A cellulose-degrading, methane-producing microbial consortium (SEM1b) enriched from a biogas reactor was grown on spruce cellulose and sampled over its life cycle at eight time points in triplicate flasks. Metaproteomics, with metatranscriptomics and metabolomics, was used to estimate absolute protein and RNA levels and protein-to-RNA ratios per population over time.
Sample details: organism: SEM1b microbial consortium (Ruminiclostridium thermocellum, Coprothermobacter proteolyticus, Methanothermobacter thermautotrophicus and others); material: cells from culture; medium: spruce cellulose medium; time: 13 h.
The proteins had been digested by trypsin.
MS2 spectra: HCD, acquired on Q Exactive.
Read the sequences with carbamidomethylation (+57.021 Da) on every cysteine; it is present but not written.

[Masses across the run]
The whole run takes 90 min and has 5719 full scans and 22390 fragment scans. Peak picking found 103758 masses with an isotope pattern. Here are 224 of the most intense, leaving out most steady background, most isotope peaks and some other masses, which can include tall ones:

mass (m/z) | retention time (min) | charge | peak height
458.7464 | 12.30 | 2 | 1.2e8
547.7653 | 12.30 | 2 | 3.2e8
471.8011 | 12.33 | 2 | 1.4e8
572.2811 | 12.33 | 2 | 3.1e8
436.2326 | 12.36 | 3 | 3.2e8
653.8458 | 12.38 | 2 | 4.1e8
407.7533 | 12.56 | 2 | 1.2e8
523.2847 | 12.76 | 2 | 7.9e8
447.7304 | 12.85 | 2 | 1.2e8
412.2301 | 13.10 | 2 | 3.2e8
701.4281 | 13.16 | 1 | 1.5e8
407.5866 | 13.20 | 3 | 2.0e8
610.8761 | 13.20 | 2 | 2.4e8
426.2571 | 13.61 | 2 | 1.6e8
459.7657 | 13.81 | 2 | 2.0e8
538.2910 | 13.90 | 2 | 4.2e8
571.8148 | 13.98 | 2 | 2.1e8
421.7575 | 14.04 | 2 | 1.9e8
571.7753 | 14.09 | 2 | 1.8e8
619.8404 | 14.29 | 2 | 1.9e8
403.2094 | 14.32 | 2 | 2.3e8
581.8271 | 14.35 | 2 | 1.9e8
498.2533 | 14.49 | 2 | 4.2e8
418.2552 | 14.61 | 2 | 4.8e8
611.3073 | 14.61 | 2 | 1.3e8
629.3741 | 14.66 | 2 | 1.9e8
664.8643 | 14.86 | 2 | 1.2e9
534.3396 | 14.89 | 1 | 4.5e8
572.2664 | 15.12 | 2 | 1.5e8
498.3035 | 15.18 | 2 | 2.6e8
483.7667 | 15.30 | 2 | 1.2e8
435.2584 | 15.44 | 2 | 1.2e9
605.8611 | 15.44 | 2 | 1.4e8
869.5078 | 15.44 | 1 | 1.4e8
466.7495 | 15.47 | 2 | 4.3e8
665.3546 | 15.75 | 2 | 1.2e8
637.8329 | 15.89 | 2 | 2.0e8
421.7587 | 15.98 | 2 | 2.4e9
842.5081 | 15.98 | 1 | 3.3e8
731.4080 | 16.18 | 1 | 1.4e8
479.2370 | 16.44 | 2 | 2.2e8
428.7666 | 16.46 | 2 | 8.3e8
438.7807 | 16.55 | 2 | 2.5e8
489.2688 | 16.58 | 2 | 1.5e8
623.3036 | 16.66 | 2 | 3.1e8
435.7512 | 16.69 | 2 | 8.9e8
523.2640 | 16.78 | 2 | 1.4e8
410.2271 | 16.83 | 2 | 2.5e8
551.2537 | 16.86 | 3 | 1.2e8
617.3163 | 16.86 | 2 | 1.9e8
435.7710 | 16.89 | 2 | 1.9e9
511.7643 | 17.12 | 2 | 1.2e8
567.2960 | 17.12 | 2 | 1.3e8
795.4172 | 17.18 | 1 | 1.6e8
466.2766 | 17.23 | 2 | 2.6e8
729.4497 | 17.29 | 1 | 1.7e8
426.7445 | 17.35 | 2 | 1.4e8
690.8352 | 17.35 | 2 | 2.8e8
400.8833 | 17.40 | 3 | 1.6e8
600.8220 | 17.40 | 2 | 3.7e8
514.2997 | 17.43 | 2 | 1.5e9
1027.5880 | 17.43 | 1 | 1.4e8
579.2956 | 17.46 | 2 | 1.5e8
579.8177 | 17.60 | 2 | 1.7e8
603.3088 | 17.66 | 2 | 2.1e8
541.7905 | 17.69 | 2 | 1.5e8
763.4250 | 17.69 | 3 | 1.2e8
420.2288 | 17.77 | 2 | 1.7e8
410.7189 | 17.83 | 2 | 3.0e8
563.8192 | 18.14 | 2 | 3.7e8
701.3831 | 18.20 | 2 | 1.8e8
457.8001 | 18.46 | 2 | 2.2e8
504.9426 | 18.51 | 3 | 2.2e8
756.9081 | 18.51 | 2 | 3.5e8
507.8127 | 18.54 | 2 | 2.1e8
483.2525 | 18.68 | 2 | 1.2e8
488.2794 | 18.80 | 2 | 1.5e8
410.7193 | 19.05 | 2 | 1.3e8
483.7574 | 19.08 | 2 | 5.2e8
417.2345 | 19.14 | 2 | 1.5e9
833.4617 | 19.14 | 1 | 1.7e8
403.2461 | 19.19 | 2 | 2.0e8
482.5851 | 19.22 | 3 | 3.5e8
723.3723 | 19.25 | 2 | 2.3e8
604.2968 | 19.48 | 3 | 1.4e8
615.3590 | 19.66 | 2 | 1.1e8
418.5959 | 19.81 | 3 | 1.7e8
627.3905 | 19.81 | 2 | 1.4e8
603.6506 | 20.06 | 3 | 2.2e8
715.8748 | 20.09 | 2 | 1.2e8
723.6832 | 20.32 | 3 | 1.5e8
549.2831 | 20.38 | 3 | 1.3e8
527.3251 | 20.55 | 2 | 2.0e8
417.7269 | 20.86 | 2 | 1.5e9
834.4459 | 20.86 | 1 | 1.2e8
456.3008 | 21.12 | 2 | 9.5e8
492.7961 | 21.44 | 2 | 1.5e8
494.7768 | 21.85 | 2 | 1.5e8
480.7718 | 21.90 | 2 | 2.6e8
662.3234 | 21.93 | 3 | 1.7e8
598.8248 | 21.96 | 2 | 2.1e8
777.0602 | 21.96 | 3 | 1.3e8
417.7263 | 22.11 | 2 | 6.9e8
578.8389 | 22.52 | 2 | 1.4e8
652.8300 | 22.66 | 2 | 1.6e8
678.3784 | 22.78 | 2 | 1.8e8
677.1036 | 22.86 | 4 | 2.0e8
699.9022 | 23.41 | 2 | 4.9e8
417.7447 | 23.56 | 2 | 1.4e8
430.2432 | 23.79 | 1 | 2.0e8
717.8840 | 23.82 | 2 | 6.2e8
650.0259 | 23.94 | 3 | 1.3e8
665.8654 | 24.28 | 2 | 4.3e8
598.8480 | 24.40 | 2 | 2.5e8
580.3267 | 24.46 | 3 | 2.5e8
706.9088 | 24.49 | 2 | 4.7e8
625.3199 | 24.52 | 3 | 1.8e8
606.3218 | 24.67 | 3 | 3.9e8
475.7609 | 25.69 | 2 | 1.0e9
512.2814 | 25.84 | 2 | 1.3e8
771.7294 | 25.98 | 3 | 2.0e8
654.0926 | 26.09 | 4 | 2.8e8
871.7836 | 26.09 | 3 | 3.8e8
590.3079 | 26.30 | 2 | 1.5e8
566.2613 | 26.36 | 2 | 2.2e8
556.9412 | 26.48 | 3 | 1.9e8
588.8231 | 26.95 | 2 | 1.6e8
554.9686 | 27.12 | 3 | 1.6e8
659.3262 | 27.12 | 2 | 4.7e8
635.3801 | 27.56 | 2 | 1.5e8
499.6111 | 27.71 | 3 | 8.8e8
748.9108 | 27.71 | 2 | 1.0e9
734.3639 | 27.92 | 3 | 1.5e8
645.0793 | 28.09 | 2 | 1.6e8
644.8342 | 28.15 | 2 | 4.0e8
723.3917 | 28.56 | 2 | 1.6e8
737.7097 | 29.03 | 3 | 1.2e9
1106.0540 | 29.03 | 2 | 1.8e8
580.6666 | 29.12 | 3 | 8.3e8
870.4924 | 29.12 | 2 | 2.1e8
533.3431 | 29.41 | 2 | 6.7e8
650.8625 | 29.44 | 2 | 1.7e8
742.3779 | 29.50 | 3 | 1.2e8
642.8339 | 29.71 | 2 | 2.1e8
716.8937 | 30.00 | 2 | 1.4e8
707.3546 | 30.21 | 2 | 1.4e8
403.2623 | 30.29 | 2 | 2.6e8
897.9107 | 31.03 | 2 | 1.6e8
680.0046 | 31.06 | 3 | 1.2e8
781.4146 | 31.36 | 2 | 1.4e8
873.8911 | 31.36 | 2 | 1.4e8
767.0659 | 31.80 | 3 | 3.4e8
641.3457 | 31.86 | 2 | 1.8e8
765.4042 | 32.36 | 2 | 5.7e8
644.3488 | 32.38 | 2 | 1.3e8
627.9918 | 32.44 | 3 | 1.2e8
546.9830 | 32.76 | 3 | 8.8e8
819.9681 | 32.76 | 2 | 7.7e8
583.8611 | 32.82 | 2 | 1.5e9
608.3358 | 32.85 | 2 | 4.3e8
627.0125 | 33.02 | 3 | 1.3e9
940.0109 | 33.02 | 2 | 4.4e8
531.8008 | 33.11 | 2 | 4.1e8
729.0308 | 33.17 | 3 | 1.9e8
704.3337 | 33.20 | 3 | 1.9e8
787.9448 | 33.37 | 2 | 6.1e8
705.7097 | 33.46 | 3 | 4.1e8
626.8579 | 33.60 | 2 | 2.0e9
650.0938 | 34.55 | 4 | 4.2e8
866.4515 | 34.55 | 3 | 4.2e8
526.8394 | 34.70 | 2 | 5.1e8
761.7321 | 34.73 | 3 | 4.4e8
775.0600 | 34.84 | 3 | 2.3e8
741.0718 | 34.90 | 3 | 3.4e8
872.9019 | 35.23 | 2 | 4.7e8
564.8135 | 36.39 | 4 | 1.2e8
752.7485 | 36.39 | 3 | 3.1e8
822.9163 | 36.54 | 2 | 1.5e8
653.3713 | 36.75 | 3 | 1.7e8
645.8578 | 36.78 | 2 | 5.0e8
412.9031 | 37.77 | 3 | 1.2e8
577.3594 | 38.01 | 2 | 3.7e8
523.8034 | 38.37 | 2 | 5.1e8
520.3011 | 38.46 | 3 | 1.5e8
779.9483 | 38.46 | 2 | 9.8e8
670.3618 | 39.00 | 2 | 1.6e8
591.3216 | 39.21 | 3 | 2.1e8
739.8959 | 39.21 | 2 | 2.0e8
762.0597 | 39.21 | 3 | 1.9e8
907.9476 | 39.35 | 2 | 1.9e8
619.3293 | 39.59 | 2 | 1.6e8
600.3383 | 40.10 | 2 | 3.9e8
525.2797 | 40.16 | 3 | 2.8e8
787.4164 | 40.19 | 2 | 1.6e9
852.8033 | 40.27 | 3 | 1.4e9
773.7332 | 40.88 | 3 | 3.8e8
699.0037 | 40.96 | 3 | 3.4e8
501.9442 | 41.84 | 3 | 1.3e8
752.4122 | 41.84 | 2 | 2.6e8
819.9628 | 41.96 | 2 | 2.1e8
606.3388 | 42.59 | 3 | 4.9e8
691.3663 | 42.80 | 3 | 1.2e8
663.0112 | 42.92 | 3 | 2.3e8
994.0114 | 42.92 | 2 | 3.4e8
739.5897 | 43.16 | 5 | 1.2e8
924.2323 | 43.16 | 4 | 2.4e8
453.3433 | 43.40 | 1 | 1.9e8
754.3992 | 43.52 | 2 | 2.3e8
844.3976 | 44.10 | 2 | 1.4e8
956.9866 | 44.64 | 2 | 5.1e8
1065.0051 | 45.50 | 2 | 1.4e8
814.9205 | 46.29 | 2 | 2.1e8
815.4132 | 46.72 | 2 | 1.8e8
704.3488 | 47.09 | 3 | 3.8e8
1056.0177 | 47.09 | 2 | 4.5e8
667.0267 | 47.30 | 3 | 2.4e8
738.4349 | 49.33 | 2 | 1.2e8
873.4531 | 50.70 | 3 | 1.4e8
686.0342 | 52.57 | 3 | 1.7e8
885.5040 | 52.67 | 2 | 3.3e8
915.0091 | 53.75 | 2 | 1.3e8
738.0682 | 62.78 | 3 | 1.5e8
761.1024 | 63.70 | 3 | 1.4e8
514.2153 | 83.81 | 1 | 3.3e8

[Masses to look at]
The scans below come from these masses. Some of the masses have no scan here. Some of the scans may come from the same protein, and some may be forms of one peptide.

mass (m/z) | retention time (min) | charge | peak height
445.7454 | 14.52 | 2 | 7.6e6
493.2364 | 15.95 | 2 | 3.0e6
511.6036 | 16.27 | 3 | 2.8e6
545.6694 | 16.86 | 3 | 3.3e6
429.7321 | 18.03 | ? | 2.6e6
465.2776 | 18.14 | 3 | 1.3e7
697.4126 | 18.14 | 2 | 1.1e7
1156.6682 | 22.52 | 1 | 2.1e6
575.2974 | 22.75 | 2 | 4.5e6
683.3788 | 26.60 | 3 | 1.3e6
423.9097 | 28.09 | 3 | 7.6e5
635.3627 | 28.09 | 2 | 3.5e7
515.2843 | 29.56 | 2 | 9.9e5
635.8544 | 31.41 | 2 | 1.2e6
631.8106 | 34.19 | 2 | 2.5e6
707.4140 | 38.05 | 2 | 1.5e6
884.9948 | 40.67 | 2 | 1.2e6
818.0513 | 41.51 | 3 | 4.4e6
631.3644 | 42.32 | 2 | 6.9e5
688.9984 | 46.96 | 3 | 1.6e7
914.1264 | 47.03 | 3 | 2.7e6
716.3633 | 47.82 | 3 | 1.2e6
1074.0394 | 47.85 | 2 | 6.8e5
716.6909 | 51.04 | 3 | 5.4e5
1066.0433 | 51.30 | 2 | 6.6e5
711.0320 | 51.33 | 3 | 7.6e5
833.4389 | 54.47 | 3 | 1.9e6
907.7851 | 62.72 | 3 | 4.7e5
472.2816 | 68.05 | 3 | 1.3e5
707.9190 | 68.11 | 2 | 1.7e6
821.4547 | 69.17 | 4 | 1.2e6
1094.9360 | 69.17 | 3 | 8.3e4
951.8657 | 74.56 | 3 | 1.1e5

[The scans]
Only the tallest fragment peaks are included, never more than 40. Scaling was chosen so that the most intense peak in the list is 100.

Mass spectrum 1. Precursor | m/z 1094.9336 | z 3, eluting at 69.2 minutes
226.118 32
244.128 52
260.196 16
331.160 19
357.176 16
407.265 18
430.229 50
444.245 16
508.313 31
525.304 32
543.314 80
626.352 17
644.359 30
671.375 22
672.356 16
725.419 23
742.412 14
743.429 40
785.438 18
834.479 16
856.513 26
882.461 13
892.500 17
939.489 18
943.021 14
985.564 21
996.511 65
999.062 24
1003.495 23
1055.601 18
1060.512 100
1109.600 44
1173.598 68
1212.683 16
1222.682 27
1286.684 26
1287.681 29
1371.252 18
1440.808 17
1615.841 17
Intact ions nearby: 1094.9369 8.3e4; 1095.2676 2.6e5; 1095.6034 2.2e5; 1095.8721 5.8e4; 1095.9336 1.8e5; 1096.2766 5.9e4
Match: VSDKITVIENLLDKVDTLIIGGGM[Oxidation]AYTFLK
Chance of being right: 99%
Next best: nothing close
From: Phosphoglycerate kinase (pgk, L7VTZ3, Thermoclostridium stercorarium)
Peak labels: 1060.512: y10, 543.314: b5, 1173.598: y11, 996.511: y10-64, 244.128: internal DK, 430.229: b4, 1109.600: y11-64, 743.429: b7, 525.304: b5-18, 508.313: y4, 644.359: b6, 1287.681: y12 13C, 1222.682: y12-64, 856.513: b8, 1286.684: y12, 999.062: b18(2+), 1003.495: y9, 725.419: b7-18, 671.375: y5, 985.564: b9, 331.160: internal SDK, 939.489: y9-64, 407.265: y3, 1055.601: b19(2+), 1615.841: y15, 626.352: b6-18, 1212.683: b11, 357.176: internal IEN, 834.479: b15(2+), 260.196: y2, 444.245: internal SDKI, 742.412: y6

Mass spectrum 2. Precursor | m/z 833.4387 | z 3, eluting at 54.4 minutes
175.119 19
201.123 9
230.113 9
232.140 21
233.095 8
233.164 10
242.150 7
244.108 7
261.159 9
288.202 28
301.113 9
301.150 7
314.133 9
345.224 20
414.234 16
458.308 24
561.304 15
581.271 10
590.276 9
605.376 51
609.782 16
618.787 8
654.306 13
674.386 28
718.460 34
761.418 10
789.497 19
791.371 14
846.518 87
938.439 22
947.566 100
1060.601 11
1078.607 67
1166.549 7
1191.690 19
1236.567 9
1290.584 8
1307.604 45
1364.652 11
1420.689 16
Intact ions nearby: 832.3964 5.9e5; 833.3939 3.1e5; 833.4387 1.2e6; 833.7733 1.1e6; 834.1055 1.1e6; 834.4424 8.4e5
Match: KGDIFLSCGNSGALMTGALFILGR
Chance of being right: 99%
Next best: nothing close
From: Phosphate acyltransferase (plsX, A3DDZ2, Acetivibrio thermocellus)
Peak labels: 947.566: y9, 846.518: y8, 1078.607: y10, 605.376: y5, 1307.604: b13, 718.460: y6, 674.386: b6, 458.308: y4, 232.140: y2, 345.224: y3, 1191.690: y11, 175.119: y1, 789.497: y7, 1420.689: b14, 609.782: b12-18(2+), 414.234: b4, 561.304: b5, 654.306: b13(2+), 1060.601: y10-18, 581.271: b11-18(2+), 761.418: b7, 233.164: internal IF-28, 261.159: internal IF, 1236.567: b12, 230.113: internal TGA, 201.123: internal LS, 590.276: b11(2+), 618.787: b12(2+), 233.095: internal MT, 1290.584: b13-17, 301.150: b3, 242.150: internal GAL

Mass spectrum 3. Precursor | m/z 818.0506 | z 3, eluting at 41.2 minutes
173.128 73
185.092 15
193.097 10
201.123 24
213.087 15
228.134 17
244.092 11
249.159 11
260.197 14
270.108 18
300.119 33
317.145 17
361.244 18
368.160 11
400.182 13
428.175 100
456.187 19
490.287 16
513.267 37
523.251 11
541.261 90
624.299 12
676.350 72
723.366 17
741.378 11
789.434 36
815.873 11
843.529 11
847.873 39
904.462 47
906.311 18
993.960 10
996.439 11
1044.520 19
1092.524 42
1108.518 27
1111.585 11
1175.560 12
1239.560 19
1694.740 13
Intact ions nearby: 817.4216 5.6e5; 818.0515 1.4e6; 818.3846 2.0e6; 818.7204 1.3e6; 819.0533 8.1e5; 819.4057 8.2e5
Match: GYFVASSTEEFNEKIDSMLER
Chance of being right: 60%
Next best: nothing close
From: 5-formaminoimidazole-4-carboxamide-1-(beta)-D-ribofuranosyl 5'-monophosphate synthetase (purP, O27269, Methanothermobacter thermautotrophicus), if the peptide is right
Peak labels: 368.160: b3, 193.097: a2

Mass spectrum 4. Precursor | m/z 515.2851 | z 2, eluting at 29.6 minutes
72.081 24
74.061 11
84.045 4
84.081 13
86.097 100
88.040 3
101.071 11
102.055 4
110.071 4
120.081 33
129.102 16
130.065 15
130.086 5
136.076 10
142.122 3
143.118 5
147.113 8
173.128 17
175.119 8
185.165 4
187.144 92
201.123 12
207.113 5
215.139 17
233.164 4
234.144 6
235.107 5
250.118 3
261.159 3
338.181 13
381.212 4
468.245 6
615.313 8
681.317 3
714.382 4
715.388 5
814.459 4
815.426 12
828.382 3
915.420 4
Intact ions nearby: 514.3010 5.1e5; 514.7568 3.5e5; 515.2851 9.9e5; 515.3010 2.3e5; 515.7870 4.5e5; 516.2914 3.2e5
Match: unknown

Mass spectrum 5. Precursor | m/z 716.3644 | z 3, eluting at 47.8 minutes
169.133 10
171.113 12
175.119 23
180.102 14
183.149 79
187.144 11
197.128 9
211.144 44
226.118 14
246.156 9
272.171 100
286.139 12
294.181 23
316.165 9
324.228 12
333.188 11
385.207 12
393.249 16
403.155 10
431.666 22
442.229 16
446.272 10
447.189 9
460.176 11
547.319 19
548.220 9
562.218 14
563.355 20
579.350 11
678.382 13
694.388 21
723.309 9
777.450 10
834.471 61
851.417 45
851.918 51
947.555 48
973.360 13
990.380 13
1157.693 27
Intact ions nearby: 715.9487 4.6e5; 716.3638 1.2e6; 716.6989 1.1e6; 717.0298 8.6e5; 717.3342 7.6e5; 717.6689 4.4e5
Match: IM[Oxidation]DADENGGAPILGVDGLVFK
Chance of being right: 99%
Next best: nothing close
From: Phosphate acyltransferase (plsX, A3DDZ2, Acetivibrio thermocellus)
Peak labels: 834.471: y8, 947.555: y9, 1157.693: y11, 294.181: y2, 563.355: y5, 393.249: y3, 226.118: internal GAP, 562.218: b5, 678.382: y6, 990.380: b10, 973.360: b10-17, 385.207: internal LGVD, 286.139: internal DGL, 324.228: internal PIL, 579.350: y11(2+), 777.450: y7, 447.189: b4, 197.128: y3(2+)

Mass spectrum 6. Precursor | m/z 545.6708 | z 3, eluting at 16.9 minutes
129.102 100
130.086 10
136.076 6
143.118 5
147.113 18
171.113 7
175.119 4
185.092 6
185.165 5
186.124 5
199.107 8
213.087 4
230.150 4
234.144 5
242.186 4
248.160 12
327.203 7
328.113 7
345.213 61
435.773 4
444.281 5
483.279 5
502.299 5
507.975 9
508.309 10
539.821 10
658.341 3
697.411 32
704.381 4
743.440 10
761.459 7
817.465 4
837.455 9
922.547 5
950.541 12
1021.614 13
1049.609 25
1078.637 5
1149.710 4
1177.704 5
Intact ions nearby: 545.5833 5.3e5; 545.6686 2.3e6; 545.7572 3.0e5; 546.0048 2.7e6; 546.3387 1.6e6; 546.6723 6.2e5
Match: IKGVDRPAIGAIVPTK
Chance of being right: 90%
Next best: nothing close
From: Phosphate acyltransferase (plsX, A3DDZ2, Acetivibrio thermocellus)
Peak labels: 129.102: y1-18, 345.213: y3, 697.411: y14(2+), 147.113: y1, 248.160: y2, 539.821: b11(2+), 508.309: y15(3+) 13C, 130.086: y1-17, 507.975: y15(3+), 327.203: y3-18, 761.459: y15(2+), 444.281: y4, 1078.637: b11, 242.186: b2, 230.150: y2-18

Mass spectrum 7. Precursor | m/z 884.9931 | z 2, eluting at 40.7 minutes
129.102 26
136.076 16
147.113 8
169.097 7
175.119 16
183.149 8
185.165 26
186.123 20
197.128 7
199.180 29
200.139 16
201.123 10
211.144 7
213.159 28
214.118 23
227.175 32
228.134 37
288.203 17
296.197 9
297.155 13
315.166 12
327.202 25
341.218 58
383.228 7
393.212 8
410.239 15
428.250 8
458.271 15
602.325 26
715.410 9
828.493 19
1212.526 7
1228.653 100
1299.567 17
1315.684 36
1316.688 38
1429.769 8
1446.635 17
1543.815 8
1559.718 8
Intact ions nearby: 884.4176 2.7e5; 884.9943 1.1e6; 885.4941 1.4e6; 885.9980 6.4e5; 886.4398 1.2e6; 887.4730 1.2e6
Match: ILNLSPSTDLLGSPVSR
Chance of being right: 99%
Next best: nothing close
From: PAS/PAC sensor protein (Cthe_0426, A3DCI5, Acetivibrio thermocellus)
Peak labels: 1228.653: y12, 341.218: b3, 1316.688: y13 13C, 228.134: internal LN, 1315.684: y13, 227.175: b2, 199.180: a2, 602.325: y6, 828.493: y8, 175.119: y1, 200.139: internal LN-28, 458.271: y4, 297.155: internal NLS-18, 315.166: internal NLS, 201.123: internal LS, 715.410: y7, 428.250: internal LNLS, 197.128: internal PV

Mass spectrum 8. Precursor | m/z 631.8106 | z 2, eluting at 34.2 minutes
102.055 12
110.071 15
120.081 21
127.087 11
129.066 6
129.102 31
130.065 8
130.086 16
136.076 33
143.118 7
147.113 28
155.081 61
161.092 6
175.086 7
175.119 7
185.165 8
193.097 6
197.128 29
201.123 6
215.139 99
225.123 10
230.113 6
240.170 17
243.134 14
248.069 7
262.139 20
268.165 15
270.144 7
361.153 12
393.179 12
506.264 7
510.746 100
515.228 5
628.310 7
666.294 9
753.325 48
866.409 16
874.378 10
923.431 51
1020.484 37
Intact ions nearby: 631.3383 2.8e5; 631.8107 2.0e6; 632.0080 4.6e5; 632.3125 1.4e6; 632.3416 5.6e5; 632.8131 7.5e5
Match: ELPGIACLM[Oxidation]DK
Chance of being right: 99%
Next best: nothing close
From: Phosphoglycerate kinase (pgk, L7VTZ3, Thermoclostridium stercorarium)
Peak labels: 510.746: y9(2+), 215.139: a2, 155.081: internal PG, 923.431: y8, 753.325: y6, 1020.484: y9, 129.102: y1-18, 147.113: y1, 262.139: y2, 866.409: y7, 130.086: y1-17, 268.165: internal LPG, 243.134: b2, 102.055: a1, 127.087: internal PG-28, 225.123: b2-18

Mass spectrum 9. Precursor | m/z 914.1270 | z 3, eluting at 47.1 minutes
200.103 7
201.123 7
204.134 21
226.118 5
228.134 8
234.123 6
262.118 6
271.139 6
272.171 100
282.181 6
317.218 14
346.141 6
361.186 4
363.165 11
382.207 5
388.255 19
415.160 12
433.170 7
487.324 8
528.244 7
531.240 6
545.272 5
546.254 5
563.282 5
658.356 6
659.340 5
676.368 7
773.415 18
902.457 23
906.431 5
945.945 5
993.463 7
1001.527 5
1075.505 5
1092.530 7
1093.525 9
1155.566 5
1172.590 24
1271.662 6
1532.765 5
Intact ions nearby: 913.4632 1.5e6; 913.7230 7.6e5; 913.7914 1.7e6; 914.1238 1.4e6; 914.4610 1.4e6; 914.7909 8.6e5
Match: QAYSLLSESNINFVGNVEGNDVALGK selected as M+2
Chance of being right: 95%
Next best: nothing close
From: Phosphate acyltransferase (plsX, A3DDZ2, Acetivibrio thermocellus)
Peak labels: 1172.590: y12, 902.457: y9, 204.134: y2, 388.255: y4, 773.415: y8, 317.218: y3, 363.165: b3, 1093.525: b10, 228.134: internal NI, 487.324: y5, 676.368: b6, 433.170: b4-17, 201.123: internal SL, 200.103: b2, 271.139: internal VGN, 1271.662: y13, 262.118: internal NF, 346.141: b3-17, 658.356: b6-18, 234.123: internal NF-28, 1155.566: y12-17, 563.282: b5, 545.272: b5-18, 1001.527: y10, 546.254: b5-17, 659.340: b6-17, 1075.505: b10-18, 1532.765: y15, 361.186: internal NFV

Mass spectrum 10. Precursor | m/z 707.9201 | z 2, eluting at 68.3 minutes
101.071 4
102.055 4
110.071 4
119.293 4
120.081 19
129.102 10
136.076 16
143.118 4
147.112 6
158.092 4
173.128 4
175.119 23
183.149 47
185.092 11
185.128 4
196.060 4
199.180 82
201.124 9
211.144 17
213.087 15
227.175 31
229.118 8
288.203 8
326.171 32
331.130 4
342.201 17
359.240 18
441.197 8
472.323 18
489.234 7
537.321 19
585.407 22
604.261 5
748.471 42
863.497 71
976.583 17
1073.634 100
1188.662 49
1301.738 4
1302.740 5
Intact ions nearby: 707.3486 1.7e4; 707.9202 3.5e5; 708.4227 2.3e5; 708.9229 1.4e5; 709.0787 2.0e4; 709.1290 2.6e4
Match: ILDPIDYILALR
Chance of being right: 99%
Next best: nothing close
From: PAS/PAC sensor protein (Cthe_0426, A3DCI5, Acetivibrio thermocellus)
Peak labels: 1073.634: y9, 199.180: a2, 863.497: y7, 1188.662: y10, 183.149: internal PI-28, 748.471: y6, 326.171: internal LDP, 227.175: b2, 175.119: y1, 585.407: y5, 537.321: y9(2+), 472.323: y4, 359.240: y3, 211.144: internal PI, 342.201: b3, 976.583: y8, 136.076: immonium Y, 213.087: internal DP, 185.092: internal DP-28, 201.124: internal LD-28, 441.197: internal DPID, 229.118: internal LD, 288.203: y2, 489.234: internal PIDY, 1302.740: y11 13C, 1301.738: y11, 158.092: y1-17, 185.128: internal LA

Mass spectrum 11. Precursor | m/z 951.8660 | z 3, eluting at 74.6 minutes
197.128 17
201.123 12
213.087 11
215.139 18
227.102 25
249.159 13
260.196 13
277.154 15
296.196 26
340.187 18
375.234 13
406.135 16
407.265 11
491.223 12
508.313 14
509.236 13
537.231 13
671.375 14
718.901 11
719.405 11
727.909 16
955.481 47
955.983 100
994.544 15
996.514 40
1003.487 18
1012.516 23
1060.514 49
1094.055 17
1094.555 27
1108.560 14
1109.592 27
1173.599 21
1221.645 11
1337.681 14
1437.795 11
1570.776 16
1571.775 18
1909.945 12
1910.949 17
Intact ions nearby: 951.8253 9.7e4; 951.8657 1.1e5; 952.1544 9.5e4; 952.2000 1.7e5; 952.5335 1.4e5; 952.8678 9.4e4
Relative to scan 1, the neutral mass is about 429.20 Da lighter. The peaks in common include that scan's y2, y3, y4, y5, y9, y10 and y11.
Match: ITVIENLLDKVDTLIIGGGM[Oxidation]AYTFLK
Chance of being right: 90%
Next best: nothing close
From: Phosphoglycerate kinase (pgk, L7VTZ3, Thermoclostridium stercorarium)
Peak labels: 1060.514: y10, 996.514: y10-64, 1109.592: y11-64, 296.196: b3-18, 1173.599: y11, 215.139: b2, 1003.487: y9, 197.128: b2-18, 727.909: b13(2+), 994.544: b9-17, 671.375: y5, 508.313: y4, 260.196: y2, 719.405: b13-18(2+) 13C, 718.901: b13-18(2+), 1437.795: b13-17, 407.265: y3

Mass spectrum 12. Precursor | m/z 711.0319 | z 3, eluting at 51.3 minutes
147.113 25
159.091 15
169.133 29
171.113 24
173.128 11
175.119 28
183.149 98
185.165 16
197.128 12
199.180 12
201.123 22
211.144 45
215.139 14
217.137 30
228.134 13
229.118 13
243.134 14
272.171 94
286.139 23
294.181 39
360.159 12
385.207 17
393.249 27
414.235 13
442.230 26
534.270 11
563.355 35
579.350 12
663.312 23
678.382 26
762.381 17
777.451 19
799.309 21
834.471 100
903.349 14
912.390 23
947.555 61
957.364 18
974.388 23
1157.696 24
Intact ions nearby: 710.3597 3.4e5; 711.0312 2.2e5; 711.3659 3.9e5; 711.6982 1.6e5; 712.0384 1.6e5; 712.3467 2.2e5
Compared with scan 5, this peptide measures about 16.00 Da lighter. Recurring here: that scan's y3(2+), y5, y6, y7, y8, y9, y11 and y11(2+). Shifted by that mass: scan 5's b10 to 974.388.
Match: IMDADENGGAPILGVDGLVFK
Chance of being right: 99%
Next best: nothing close
From: Phosphate acyltransferase (plsX, A3DDZ2, Acetivibrio thermocellus)
Peak labels: 834.471: y8, 183.149: internal PI-28, 947.555: y9, 211.144: internal PI, 294.181: y2, 563.355: y5, 217.137: a2, 393.249: y3, 678.382: y6, 147.113: y1, 171.113: internal LG, 1157.696: y11, 286.139: internal DGL, 974.388: b10, 777.451: y7, 957.364: b10-17, 385.207: internal LGVD, 903.349: b9, 360.159: b3, 197.128: y3(2+), 579.350: y11(2+)

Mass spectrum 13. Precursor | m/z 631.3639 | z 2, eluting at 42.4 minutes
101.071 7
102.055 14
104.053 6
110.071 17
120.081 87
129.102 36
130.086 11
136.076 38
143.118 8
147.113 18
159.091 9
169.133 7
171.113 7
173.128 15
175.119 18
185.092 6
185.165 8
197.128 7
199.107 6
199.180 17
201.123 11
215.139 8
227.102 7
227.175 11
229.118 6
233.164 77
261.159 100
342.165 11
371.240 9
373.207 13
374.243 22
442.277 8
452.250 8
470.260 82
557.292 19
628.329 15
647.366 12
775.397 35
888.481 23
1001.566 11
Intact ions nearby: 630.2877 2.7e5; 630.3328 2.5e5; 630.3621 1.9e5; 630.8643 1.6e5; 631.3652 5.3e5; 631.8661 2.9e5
Match: LFILFASPPEK
Chance of being right: 99%
Next best: nothing close
From: Leucine--tRNA ligase (leuS, A3DEU0, Acetivibrio thermocellus)
Peak labels: 261.159: b2, 120.081: immonium F, 470.260: y4, 233.164: a2, 129.102: y1-18, 775.397: y7, 888.481: y8, 374.243: b3, 557.292: y5, 147.113: y1, 199.180: internal IL-28, 628.329: y6, 102.055: immonium E, 373.207: y3, 1001.566: y9, 130.086: y1-17, 227.175: internal IL, 452.250: y4-18, 227.102: internal PE, 185.092: internal SP, 199.107: internal PE-28

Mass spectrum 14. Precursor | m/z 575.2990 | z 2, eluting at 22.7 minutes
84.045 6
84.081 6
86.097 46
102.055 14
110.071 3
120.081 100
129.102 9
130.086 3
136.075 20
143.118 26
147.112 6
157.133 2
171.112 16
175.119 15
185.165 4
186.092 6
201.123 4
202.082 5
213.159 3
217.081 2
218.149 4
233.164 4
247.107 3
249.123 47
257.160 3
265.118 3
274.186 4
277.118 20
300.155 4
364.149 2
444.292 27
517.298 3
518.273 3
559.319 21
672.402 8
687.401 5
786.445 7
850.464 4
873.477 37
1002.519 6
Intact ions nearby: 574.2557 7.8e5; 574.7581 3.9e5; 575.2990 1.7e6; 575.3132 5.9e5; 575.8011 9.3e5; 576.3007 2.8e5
Match: FESNIDGLVR
Chance of being right: 99%
Next best: nothing close
From: 5-formaminoimidazole-4-carboxamide-1-(beta)-D-ribofuranosyl 5'-monophosphate synthetase (purP, O27269, Methanothermobacter thermautotrophicus)
Peak labels: 120.081: immonium F, 249.123: a2, 86.097: immonium L/I, 873.477: y8, 444.292: y4, 143.118: internal GL-28, 559.319: y5, 277.118: b2, 171.112: internal GL, 175.119: y1, 102.055: immonium E, 672.402: y6, 786.445: y7, 84.045: immonium E-18, 1002.519: y9, 202.082: internal SN, 185.165: internal LV-28, 274.186: y2, 213.159: internal LV, 257.160: y2-17, 217.081: internal ES, 364.149: b3

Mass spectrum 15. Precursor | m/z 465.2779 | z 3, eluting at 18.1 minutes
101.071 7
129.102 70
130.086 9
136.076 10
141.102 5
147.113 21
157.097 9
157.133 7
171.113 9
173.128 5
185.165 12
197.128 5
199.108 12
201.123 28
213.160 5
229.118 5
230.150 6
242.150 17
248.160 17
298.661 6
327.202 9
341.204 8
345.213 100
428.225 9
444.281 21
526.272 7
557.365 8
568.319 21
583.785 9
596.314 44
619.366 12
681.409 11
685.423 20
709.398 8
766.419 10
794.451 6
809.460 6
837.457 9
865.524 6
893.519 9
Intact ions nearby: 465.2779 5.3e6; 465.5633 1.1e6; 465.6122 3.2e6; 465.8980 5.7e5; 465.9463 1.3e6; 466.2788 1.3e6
Compared with scan 6, the neutral mass is about 241.18 Da lighter. Recurring here: that scan's y1, y2, y3 and y4. Shifted by that mass: scan 6's b11 to 837.457 (b9 here).
Match: GVDRPAIGAIVPTK
Chance of being right: 99%
Next best: nothing close
From: Phosphate acyltransferase (plsX, A3DDZ2, Acetivibrio thermocellus)
Peak labels: 345.213: y3, 129.102: a2, 596.314: b6, 147.113: y1, 444.281: y4, 568.319: a6, 685.423: y7, 242.150: internal AIG, 248.160: y2, 185.165: internal IV-28, 619.366: y12(2+), 199.108: internal PT, 766.419: b8, 130.086: y1-17, 837.457: b9, 157.097: b2, 428.225: b4, 327.202: y3-18, 171.113: internal IG, 709.398: b7, 557.365: y5, 809.460: a9, 298.661: b6(2+), 230.150: y2-18, 197.128: internal VP, 213.160: internal IV

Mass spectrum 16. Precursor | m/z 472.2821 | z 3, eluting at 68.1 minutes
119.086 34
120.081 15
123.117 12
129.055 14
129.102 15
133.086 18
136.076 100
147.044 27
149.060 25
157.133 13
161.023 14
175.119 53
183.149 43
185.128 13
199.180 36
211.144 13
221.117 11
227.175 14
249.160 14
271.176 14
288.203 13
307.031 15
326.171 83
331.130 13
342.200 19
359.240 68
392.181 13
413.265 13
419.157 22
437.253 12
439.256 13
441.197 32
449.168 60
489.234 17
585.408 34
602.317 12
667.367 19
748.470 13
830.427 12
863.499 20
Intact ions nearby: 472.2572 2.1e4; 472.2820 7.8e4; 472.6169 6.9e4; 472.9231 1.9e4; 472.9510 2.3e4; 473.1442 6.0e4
Same neutral mass as scan 10, at another charge and at about the same time. Recurring here: scan 10's b2, b3, y1, y2, y3, y5, y6 and y7.
Match: ILDPIDYILALR
Chance of being right: 99%
Next best: nothing close
From: PAS/PAC sensor protein (Cthe_0426, A3DCI5, Acetivibrio thermocellus)
Peak labels: 136.076: immonium Y, 326.171: internal LDP, 359.240: y3, 175.119: y1, 183.149: internal PI-28, 199.180: a2, 585.408: y5, 441.197: internal DPID, 863.499: y7, 667.367: b6, 342.200: b3, 489.234: internal PIDY, 227.175: b2, 271.176: y2-17, 185.128: internal LA, 211.144: internal PI, 748.470: y6, 392.181: internal IDY, 439.256: b4, 157.133: internal LA-28, 288.203: y2, 602.317: internal PIDYI, 830.427: b7

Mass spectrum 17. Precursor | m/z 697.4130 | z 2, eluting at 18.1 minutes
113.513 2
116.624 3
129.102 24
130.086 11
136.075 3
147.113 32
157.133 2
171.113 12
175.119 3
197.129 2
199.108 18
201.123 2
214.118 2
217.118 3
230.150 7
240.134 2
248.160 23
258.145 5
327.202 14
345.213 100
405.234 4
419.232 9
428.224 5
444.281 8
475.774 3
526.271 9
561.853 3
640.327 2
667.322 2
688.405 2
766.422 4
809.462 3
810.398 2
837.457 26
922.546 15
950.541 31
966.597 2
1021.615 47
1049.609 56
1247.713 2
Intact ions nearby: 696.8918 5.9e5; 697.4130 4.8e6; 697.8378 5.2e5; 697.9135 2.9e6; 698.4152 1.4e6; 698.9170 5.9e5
The same neutral mass as scan 15, in a different charge state and at about the same time. Shared peaks include that scan's b4, b8, b9, y1, y2, y3 and y4.
Match: GVDRPAIGAIVPTK
Chance of being right: 99%
Next best: nothing close
From: Phosphate acyltransferase (plsX, A3DDZ2, Acetivibrio thermocellus)
Peak labels: 345.213: y3, 1049.609: b11, 1021.615: a11, 147.113: y1, 950.541: b10, 837.457: b9, 129.102: a2, 248.160: y2, 199.108: internal PT, 922.546: a10, 327.202: y3-18, 171.113: internal IG, 130.086: y1-17, 419.232: b9(2+), 444.281: y4, 230.150: y2-18, 428.224: b4, 766.422: b8, 561.853: y11(2+), 475.774: b10(2+), 809.462: a9, 1247.713: b13, 197.129: internal VP, 966.597: y10, 688.405: parent-18(2+)

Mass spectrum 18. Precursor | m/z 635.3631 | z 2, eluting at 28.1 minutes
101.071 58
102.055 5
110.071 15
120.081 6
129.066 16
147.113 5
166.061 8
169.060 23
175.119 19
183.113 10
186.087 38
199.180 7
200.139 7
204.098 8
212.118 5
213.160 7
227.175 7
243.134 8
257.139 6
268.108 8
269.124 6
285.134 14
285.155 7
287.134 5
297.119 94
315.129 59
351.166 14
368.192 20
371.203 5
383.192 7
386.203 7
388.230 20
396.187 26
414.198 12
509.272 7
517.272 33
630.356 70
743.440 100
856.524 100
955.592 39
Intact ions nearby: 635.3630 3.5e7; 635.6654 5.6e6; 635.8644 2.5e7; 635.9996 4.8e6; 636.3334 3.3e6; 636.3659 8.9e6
Match: EGQVLLLENVR
Chance of being right: 99%
Next best: nothing close
From: Phosphoglycerate kinase (pgk, L7VTZ3, Thermoclostridium stercorarium)
Peak labels: 743.440: y6, 856.524: y7, 297.119: b3-18, 630.356: y5, 315.129: b3, 101.071: immonium Q, 955.592: y8, 186.087: internal GQ, 517.272: y4, 396.187: b4-18, 169.060: b2-18, 388.230: y3, 175.119: y1, 414.198: b4, 243.134: internal LE, 227.175: internal LL, 509.272: b5-18, 199.180: internal LL-28, 213.160: internal VL, 285.155: internal GQV, 386.203: a4, 102.055: a1, 287.134: a3, 371.203: y3-17

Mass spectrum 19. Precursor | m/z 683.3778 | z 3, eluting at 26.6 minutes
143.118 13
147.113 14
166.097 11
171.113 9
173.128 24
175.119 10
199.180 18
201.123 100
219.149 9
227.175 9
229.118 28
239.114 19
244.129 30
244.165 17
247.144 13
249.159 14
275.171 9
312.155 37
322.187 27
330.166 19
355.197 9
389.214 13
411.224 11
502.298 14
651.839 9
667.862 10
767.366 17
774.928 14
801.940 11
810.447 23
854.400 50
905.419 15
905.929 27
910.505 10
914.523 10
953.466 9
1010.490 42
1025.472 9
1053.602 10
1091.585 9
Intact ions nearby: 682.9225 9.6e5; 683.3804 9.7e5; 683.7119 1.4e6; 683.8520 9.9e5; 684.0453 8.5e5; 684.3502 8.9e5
Match: DITVATLGSHTSLHILNGAK
Chance of being right: 99%
Next best: nothing close
From: 5-formaminoimidazole-4-carboxamide-1-(beta)-D-ribofuranosyl 5'-monophosphate synthetase (purP, O27269, Methanothermobacter thermautotrophicus)
Peak labels: 201.123: a2, 312.155: b3-18, 229.118: b2, 810.447: y16(2+), 239.114: internal HT, 330.166: b3, 199.180: internal IL-28, 774.928: y15(2+), 147.113: y1, 502.298: y5, 143.118: internal VA-28, 389.214: y4, 411.224: b4-18, 801.940: y16-17(2+), 1053.602: y10, 910.505: y18(2+), 667.862: y13(2+), 171.113: internal VA, 227.175: internal IL, 275.171: y3

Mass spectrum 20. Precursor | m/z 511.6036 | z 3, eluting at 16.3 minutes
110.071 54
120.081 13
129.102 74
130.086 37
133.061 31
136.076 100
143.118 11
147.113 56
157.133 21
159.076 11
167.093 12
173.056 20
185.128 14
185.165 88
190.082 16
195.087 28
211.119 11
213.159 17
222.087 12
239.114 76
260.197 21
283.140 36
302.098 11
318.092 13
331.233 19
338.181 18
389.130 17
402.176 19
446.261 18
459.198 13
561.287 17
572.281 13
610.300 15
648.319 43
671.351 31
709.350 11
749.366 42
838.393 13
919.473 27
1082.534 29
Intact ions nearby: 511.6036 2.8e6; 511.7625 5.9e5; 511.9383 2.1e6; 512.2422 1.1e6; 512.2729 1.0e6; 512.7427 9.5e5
Match: unknown

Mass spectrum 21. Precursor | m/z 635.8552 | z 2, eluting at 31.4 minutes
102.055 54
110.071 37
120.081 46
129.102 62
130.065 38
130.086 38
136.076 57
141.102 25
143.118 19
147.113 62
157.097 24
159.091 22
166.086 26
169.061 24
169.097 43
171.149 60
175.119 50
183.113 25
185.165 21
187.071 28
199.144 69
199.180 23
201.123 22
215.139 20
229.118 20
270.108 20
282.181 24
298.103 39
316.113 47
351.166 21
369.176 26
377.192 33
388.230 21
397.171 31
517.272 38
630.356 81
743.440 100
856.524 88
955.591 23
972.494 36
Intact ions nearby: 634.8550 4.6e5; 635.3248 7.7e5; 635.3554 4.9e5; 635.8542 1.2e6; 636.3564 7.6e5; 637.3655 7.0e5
Compared with scan 18, the neutral mass is about 0.98 Da heavier. Recurring here: scan 18's y1, y3, y4, y5, y6, y7 and y8. Shifted by that mass: that scan's b3 to 316.113.
Match: EGQ[Deamidated]VLLLENVR
Chance of being right: 99%
Next best: nothing close
From: Phosphoglycerate kinase (pgk, L7VTZ3, Thermoclostridium stercorarium)
Peak labels: 743.440: y6, 856.524: y7, 630.356: y5, 102.055: a1, 175.119: y1, 316.113: b3, 298.103: b3-18, 517.272: y4, 397.171: b4-18, 187.071: b2, 169.061: b2-18, 955.591: y8, 201.123: internal Q[Deamidated]V-28, 388.230: y3, 229.118: internal Q[Deamidated]V

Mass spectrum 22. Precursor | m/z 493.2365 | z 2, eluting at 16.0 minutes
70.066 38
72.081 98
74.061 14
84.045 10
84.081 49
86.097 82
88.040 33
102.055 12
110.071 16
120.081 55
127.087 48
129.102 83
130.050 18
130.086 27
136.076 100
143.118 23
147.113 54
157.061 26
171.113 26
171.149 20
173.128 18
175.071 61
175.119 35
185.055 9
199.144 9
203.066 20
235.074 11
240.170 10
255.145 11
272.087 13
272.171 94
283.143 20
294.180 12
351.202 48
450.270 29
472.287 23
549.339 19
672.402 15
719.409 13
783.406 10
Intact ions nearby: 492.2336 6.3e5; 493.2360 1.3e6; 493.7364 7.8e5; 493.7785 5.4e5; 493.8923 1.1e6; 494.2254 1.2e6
Match: DSSM[Oxidation]VVGFK
Chance of being right: 99%
Next best: nothing close
From: Phosphate acyltransferase (plsX, A3DDZ2, Acetivibrio thermocellus)
Peak labels: 72.081: immonium V, 129.102: y1-18, 175.071: a2, 120.081: immonium F, 147.113: y1, 84.081: immonium K-17, 351.202: y3, 88.040: a1, 450.270: y4, 130.086: y1-17, 203.066: b2, 549.339: y5, 272.087: b3-18, 719.409: y7-64, 294.180: y2, 783.406: y7, 185.055: b2-18

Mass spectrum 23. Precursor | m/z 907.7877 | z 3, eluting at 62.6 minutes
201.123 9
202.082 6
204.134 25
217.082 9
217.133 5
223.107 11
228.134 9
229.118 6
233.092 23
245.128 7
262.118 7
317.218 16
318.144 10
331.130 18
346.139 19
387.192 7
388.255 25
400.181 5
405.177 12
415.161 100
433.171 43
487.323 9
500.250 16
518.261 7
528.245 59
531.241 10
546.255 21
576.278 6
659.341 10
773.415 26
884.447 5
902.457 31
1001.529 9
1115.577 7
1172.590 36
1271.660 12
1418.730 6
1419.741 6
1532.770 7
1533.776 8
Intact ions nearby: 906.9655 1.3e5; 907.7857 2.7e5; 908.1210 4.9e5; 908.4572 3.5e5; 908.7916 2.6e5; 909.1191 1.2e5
Match: [Gln->pyro-Glu]-QAYSLLSESNINFVGNVEGNDVALGK
Chance of being right: 99%
Next best: nothing close
From: Phosphate acyltransferase (plsX, A3DDZ2, Acetivibrio thermocellus)
Peak labels: 415.161: b4-18, 528.245: b5-18, 433.171: b4, 1172.590: y12, 902.457: y9, 773.415: y8, 388.255: y4, 204.134: y2, 546.255: b5, 346.139: b3, 317.218: y3, 405.177: a4, 1271.660: y13, 659.341: b6, 318.144: a3, 201.123: internal SL, 228.134: internal NI, 217.082: internal SE, 1001.529: y10, 487.323: y5, 1533.776: y15 13C, 1532.770: y15, 262.118: internal NF, 1115.577: y11, 518.261: a5, 229.118: internal VE, 1419.741: y14 13C, 1418.730: y14, 202.082: internal SN, 884.447: y9-18, 400.181: internal GNVE

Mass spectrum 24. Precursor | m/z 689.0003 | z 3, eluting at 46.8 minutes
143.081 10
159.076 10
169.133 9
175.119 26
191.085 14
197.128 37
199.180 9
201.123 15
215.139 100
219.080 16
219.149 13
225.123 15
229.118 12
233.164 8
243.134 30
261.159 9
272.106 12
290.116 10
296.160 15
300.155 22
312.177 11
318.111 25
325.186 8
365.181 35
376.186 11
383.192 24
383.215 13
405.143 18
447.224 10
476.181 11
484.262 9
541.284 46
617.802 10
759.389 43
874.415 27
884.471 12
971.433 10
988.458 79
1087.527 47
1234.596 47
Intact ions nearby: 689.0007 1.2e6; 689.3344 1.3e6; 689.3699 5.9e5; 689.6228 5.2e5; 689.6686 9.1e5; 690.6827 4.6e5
Match: ELASMADIFVNDAFGTAHR
Chance of being right: 99%
Next best: nothing close
From: Phosphoglycerate kinase (pgk, L7VTZ3, Thermoclostridium stercorarium)
Peak labels: 215.139: a2, 988.458: y9, 1234.596: y11, 1087.527: y10, 541.284: y5, 759.389: y7, 243.134: b2, 874.415: y8, 175.119: y1, 318.111: internal MAD, 383.192: b4-18, 300.155: internal ADI, 405.143: internal SMAD, 219.080: internal SM, 225.123: b2-18, 201.123: internal DI-28, 296.160: b3-18, 191.085: internal SM-28, 383.215: y3, 229.118: internal DI, 272.106: internal ASM-18, 312.177: y2, 376.186: internal DIF, 617.802: y11(2+), 447.224: internal ADIF, 290.116: internal ASM, 971.433: y9-17, 159.076: internal AS, 261.159: internal IF, 484.262: y4, 233.164: internal IF-28

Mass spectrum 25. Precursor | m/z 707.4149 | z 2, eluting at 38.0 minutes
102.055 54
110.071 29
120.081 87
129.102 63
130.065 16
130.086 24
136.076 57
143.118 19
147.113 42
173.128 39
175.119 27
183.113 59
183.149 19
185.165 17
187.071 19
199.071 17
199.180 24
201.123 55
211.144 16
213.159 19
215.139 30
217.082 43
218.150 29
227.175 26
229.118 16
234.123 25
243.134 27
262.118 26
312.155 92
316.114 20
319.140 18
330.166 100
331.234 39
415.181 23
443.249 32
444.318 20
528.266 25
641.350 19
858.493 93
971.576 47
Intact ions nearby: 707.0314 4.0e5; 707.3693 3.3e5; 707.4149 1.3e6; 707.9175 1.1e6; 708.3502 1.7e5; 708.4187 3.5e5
Match: LSELLGQ[Deamidated]EVILAK
Chance of being right: 95%
Next best: nothing close
From: Phosphoglycerate kinase (pgk, L7VTZ3, Thermoclostridium stercorarium)
Peak labels: 330.166: b3, 858.493: y8, 312.155: b3-18, 129.102: y1-18, 183.113: b2-18, 201.123: b2, 102.055: immonium E, 971.576: y9, 217.082: internal SE, 147.113: y1, 173.128: a2, 331.234: y3, 443.249: b4, 215.139: internal EL-28, 218.150: y2, 243.134: internal EL, 227.175: internal LL, 130.086: y1-17, 199.180: internal LL-28, 415.181: internal GQ[Deamidated]EV, 444.318: y4, 316.114: internal GQ[Deamidated]E, 187.071: internal GQ[Deamidated], 213.159: internal VI, 185.165: internal VI-28, 199.071: internal SE-18, 229.118: internal EV

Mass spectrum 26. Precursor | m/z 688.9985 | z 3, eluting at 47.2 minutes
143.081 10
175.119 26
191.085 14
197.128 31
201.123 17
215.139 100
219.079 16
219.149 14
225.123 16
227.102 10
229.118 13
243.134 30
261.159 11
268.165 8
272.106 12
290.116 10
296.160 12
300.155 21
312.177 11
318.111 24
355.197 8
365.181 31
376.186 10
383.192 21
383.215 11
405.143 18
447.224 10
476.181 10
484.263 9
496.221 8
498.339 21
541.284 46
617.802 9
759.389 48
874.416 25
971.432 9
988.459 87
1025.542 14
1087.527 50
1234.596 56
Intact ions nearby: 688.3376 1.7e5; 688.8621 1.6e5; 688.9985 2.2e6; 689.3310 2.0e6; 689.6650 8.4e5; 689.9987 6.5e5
Same precursor as scan 24 and at about the same time. Recurring here: scan 24's y4, y5, y7, y8, y9, y10, y11 and y11(2+).
Match: ELASMADIFVNDAFGTAHR
Chance of being right: 99%
Next best: nothing close
From: Phosphoglycerate kinase (pgk, L7VTZ3, Thermoclostridium stercorarium)
Peak labels: 215.139: a2, 988.459: y9, 1234.596: y11, 1087.527: y10, 759.389: y7, 541.284: y5, 243.134: b2, 175.119: y1, 874.416: y8, 318.111: internal MAD, 300.155: internal ADI, 383.192: b4-18, 405.143: internal SMAD, 201.123: internal DI-28, 219.079: internal SM, 225.123: b2-18, 191.085: internal SM-28, 229.118: internal DI, 296.160: b3-18, 272.106: internal ASM-18, 312.177: y2, 261.159: internal IF, 383.215: y3, 376.186: internal DIF, 290.116: internal ASM, 447.224: internal ADIF, 971.432: y9-17, 484.263: y4, 617.802: y11(2+)

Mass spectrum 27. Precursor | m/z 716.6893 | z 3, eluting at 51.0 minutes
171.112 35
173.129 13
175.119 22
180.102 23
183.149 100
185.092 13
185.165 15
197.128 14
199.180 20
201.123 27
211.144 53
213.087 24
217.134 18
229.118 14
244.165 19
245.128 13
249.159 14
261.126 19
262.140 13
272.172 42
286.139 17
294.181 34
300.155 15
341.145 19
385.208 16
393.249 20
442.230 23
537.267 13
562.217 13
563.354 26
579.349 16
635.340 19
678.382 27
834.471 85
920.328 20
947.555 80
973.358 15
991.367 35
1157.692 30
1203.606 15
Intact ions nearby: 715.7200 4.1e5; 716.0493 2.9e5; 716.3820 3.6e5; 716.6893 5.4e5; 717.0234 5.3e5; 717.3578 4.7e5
Relative to scan 5, this peptide measures about 0.97 Da heavier. Recurring here: scan 5's y3, y3(2+), y5, y6, y8, y9, y11 and y11(2+). Moved by the same mass: that scan's b10 to 991.367.
Match: IM[Oxidation]DADEN[Deamidated]GGAPILGVDGLVFK
Chance of being right: 90%
Next best: nothing close
From: Phosphate acyltransferase (plsX, A3DDZ2, Acetivibrio thermocellus)
Peak labels: 183.149: internal PI-28, 834.471: y8, 947.555: y9, 211.144: internal PI, 171.112: internal LG, 991.367: b10, 294.181: y2, 1157.692: y11, 678.382: y6, 563.354: y5, 393.249: y3, 920.328: b9, 261.126: b2, 286.139: internal DGL, 385.208: internal LGVD, 579.349: y11(2+), 973.358: b10-18, 197.128: y3(2+), 562.217: b5

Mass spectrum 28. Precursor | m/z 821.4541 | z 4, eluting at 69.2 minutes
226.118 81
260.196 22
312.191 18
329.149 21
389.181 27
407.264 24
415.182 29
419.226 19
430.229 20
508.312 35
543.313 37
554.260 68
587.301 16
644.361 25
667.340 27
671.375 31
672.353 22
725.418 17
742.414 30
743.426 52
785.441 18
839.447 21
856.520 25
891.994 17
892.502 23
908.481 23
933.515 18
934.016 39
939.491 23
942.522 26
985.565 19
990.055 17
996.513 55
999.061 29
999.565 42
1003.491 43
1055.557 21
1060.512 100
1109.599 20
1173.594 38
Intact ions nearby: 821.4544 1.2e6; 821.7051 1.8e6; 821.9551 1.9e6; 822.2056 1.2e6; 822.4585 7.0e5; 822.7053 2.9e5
Same neutral mass as scan 1, at another charge and at about the same time. The peaks in common include scan 1's y2, y3, y4, y5, y6, y9, y10 and y11.
Match: VSDKITVIENLLDKVDTLIIGGGM[Oxidation]AYTFLK
Chance of being right: 99%
Next best: nothing close
From: Phosphoglycerate kinase (pgk, L7VTZ3, Thermoclostridium stercorarium)
Peak labels: 1060.512: y10, 996.513: y10-64, 743.426: b7, 1003.491: y9, 999.565: b18(2+) 13C, 934.016: b17-18(2+) 13C, 1173.594: y11, 543.313: b5, 508.312: y4, 671.375: y5, 742.414: y6, 999.061: b18(2+), 942.522: b17(2+), 644.361: b6, 856.520: b8, 407.264: y3, 939.491: y9-64, 892.502: b16(2+) 13C, 260.196: y2, 1109.599: y11-64, 430.229: b4, 985.565: b9, 933.515: b17-18(2+), 725.418: b7-18, 990.055: b18-18(2+), 891.994: b16(2+), 587.301: y11(2+)

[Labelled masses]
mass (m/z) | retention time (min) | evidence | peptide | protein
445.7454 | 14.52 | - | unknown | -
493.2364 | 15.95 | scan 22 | DSSM[Oxidation]VVGFK | plsX
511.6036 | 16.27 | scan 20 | unknown | -
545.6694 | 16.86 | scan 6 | IKGVDRPAIGAIVPTK | plsX
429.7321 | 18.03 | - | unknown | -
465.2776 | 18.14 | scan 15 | GVDRPAIGAIVPTK | plsX
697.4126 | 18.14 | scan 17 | GVDRPAIGAIVPTK | plsX
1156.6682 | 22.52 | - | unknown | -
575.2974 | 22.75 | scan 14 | FESNIDGLVR | purP
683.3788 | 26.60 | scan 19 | DITVATLGSHTSLHILNGAK | purP
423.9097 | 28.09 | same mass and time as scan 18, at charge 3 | EGQVLLLENVR | pgk
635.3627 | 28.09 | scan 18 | EGQVLLLENVR | pgk
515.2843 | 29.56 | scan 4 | unknown | -
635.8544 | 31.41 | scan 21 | EGQ[Deamidated]VLLLENVR | pgk
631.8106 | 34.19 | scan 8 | ELPGIACLM[Oxidation]DK | pgk
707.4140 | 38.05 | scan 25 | LSELLGQ[Deamidated]EVILAK | pgk
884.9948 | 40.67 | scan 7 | ILNLSPSTDLLGSPVSR | PAS/PAC sensor protein (A3DCI5)
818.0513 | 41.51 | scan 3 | GYFVASSTEEFNEKIDSMLER (uncertain) | purP, if the peptide is right
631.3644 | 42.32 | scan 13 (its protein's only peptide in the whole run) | LFILFASPPEK | leuS (rests on one peptide)
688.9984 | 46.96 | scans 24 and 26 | ELASMADIFVNDAFGTAHR | pgk
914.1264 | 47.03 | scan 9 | QAYSLLSESNINFVGNVEGNDVALGK selected as M+2 | plsX
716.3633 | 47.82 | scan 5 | IM[Oxidation]DADENGGAPILGVDGLVFK | plsX
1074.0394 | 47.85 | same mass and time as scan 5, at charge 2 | IM[Oxidation]DADENGGAPILGVDGLVFK | plsX
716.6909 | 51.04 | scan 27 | IM[Oxidation]DADEN[Deamidated]GGAPILGVDGLVFK | plsX
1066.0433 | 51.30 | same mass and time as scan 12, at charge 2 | IMDADENGGAPILGVDGLVFK | plsX
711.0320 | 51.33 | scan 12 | IMDADENGGAPILGVDGLVFK | plsX
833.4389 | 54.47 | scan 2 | KGDIFLSCGNSGALMTGALFILGR | plsX
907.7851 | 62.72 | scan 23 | [Gln->pyro-Glu]-QAYSLLSESNINFVGNVEGNDVALGK | plsX
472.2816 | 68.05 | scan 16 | ILDPIDYILALR | PAS/PAC sensor protein (A3DCI5)
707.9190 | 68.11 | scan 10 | ILDPIDYILALR | PAS/PAC sensor protein (A3DCI5)
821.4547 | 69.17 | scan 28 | VSDKITVIENLLDKVDTLIIGGGM[Oxidation]AYTFLK | pgk
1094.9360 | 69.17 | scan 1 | VSDKITVIENLLDKVDTLIIGGGM[Oxidation]AYTFLK | pgk
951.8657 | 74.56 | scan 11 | ITVIENLLDKVDTLIIGGGM[Oxidation]AYTFLK | pgk

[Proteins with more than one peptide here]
- Scans 1, 8, 11, 18, 21, 24, 25, 26 and 28: 6 peptides of Phosphoglycerate kinase (pgk, L7VTZ3, Thermoclostridium stercorarium). These scans cover residues 84-96, 112-122, 137-155, 202-231 and 387-397 of its 400 residues.
- Scans 2, 5, 6, 9, 12, 15, 17, 22, 23 and 27: 6 peptides of Phosphate acyltransferase (plsX, A3DDZ2, Acetivibrio thermocellus). These scans cover residues 80-88, 94-133, 193-218 and 274-294 of its 339 residues.
- Scans 7, 10 and 16: 2 peptides of PAS/PAC sensor protein (Cthe_0426, A3DCI5, Acetivibrio thermocellus). These scans cover residues 429-457 of its 556 residues.
- Scans 14 and 19: 2 peptides of 5-formaminoimidazole-4-carboxamide-1-(beta)-D-ribofuranosyl 5'-monophosphate synthetase (purP, O27269, Methanothermobacter thermautotrophicus). These scans cover residues 20-39 and 231-240 of its 363 residues. Scan 3 may belong here too.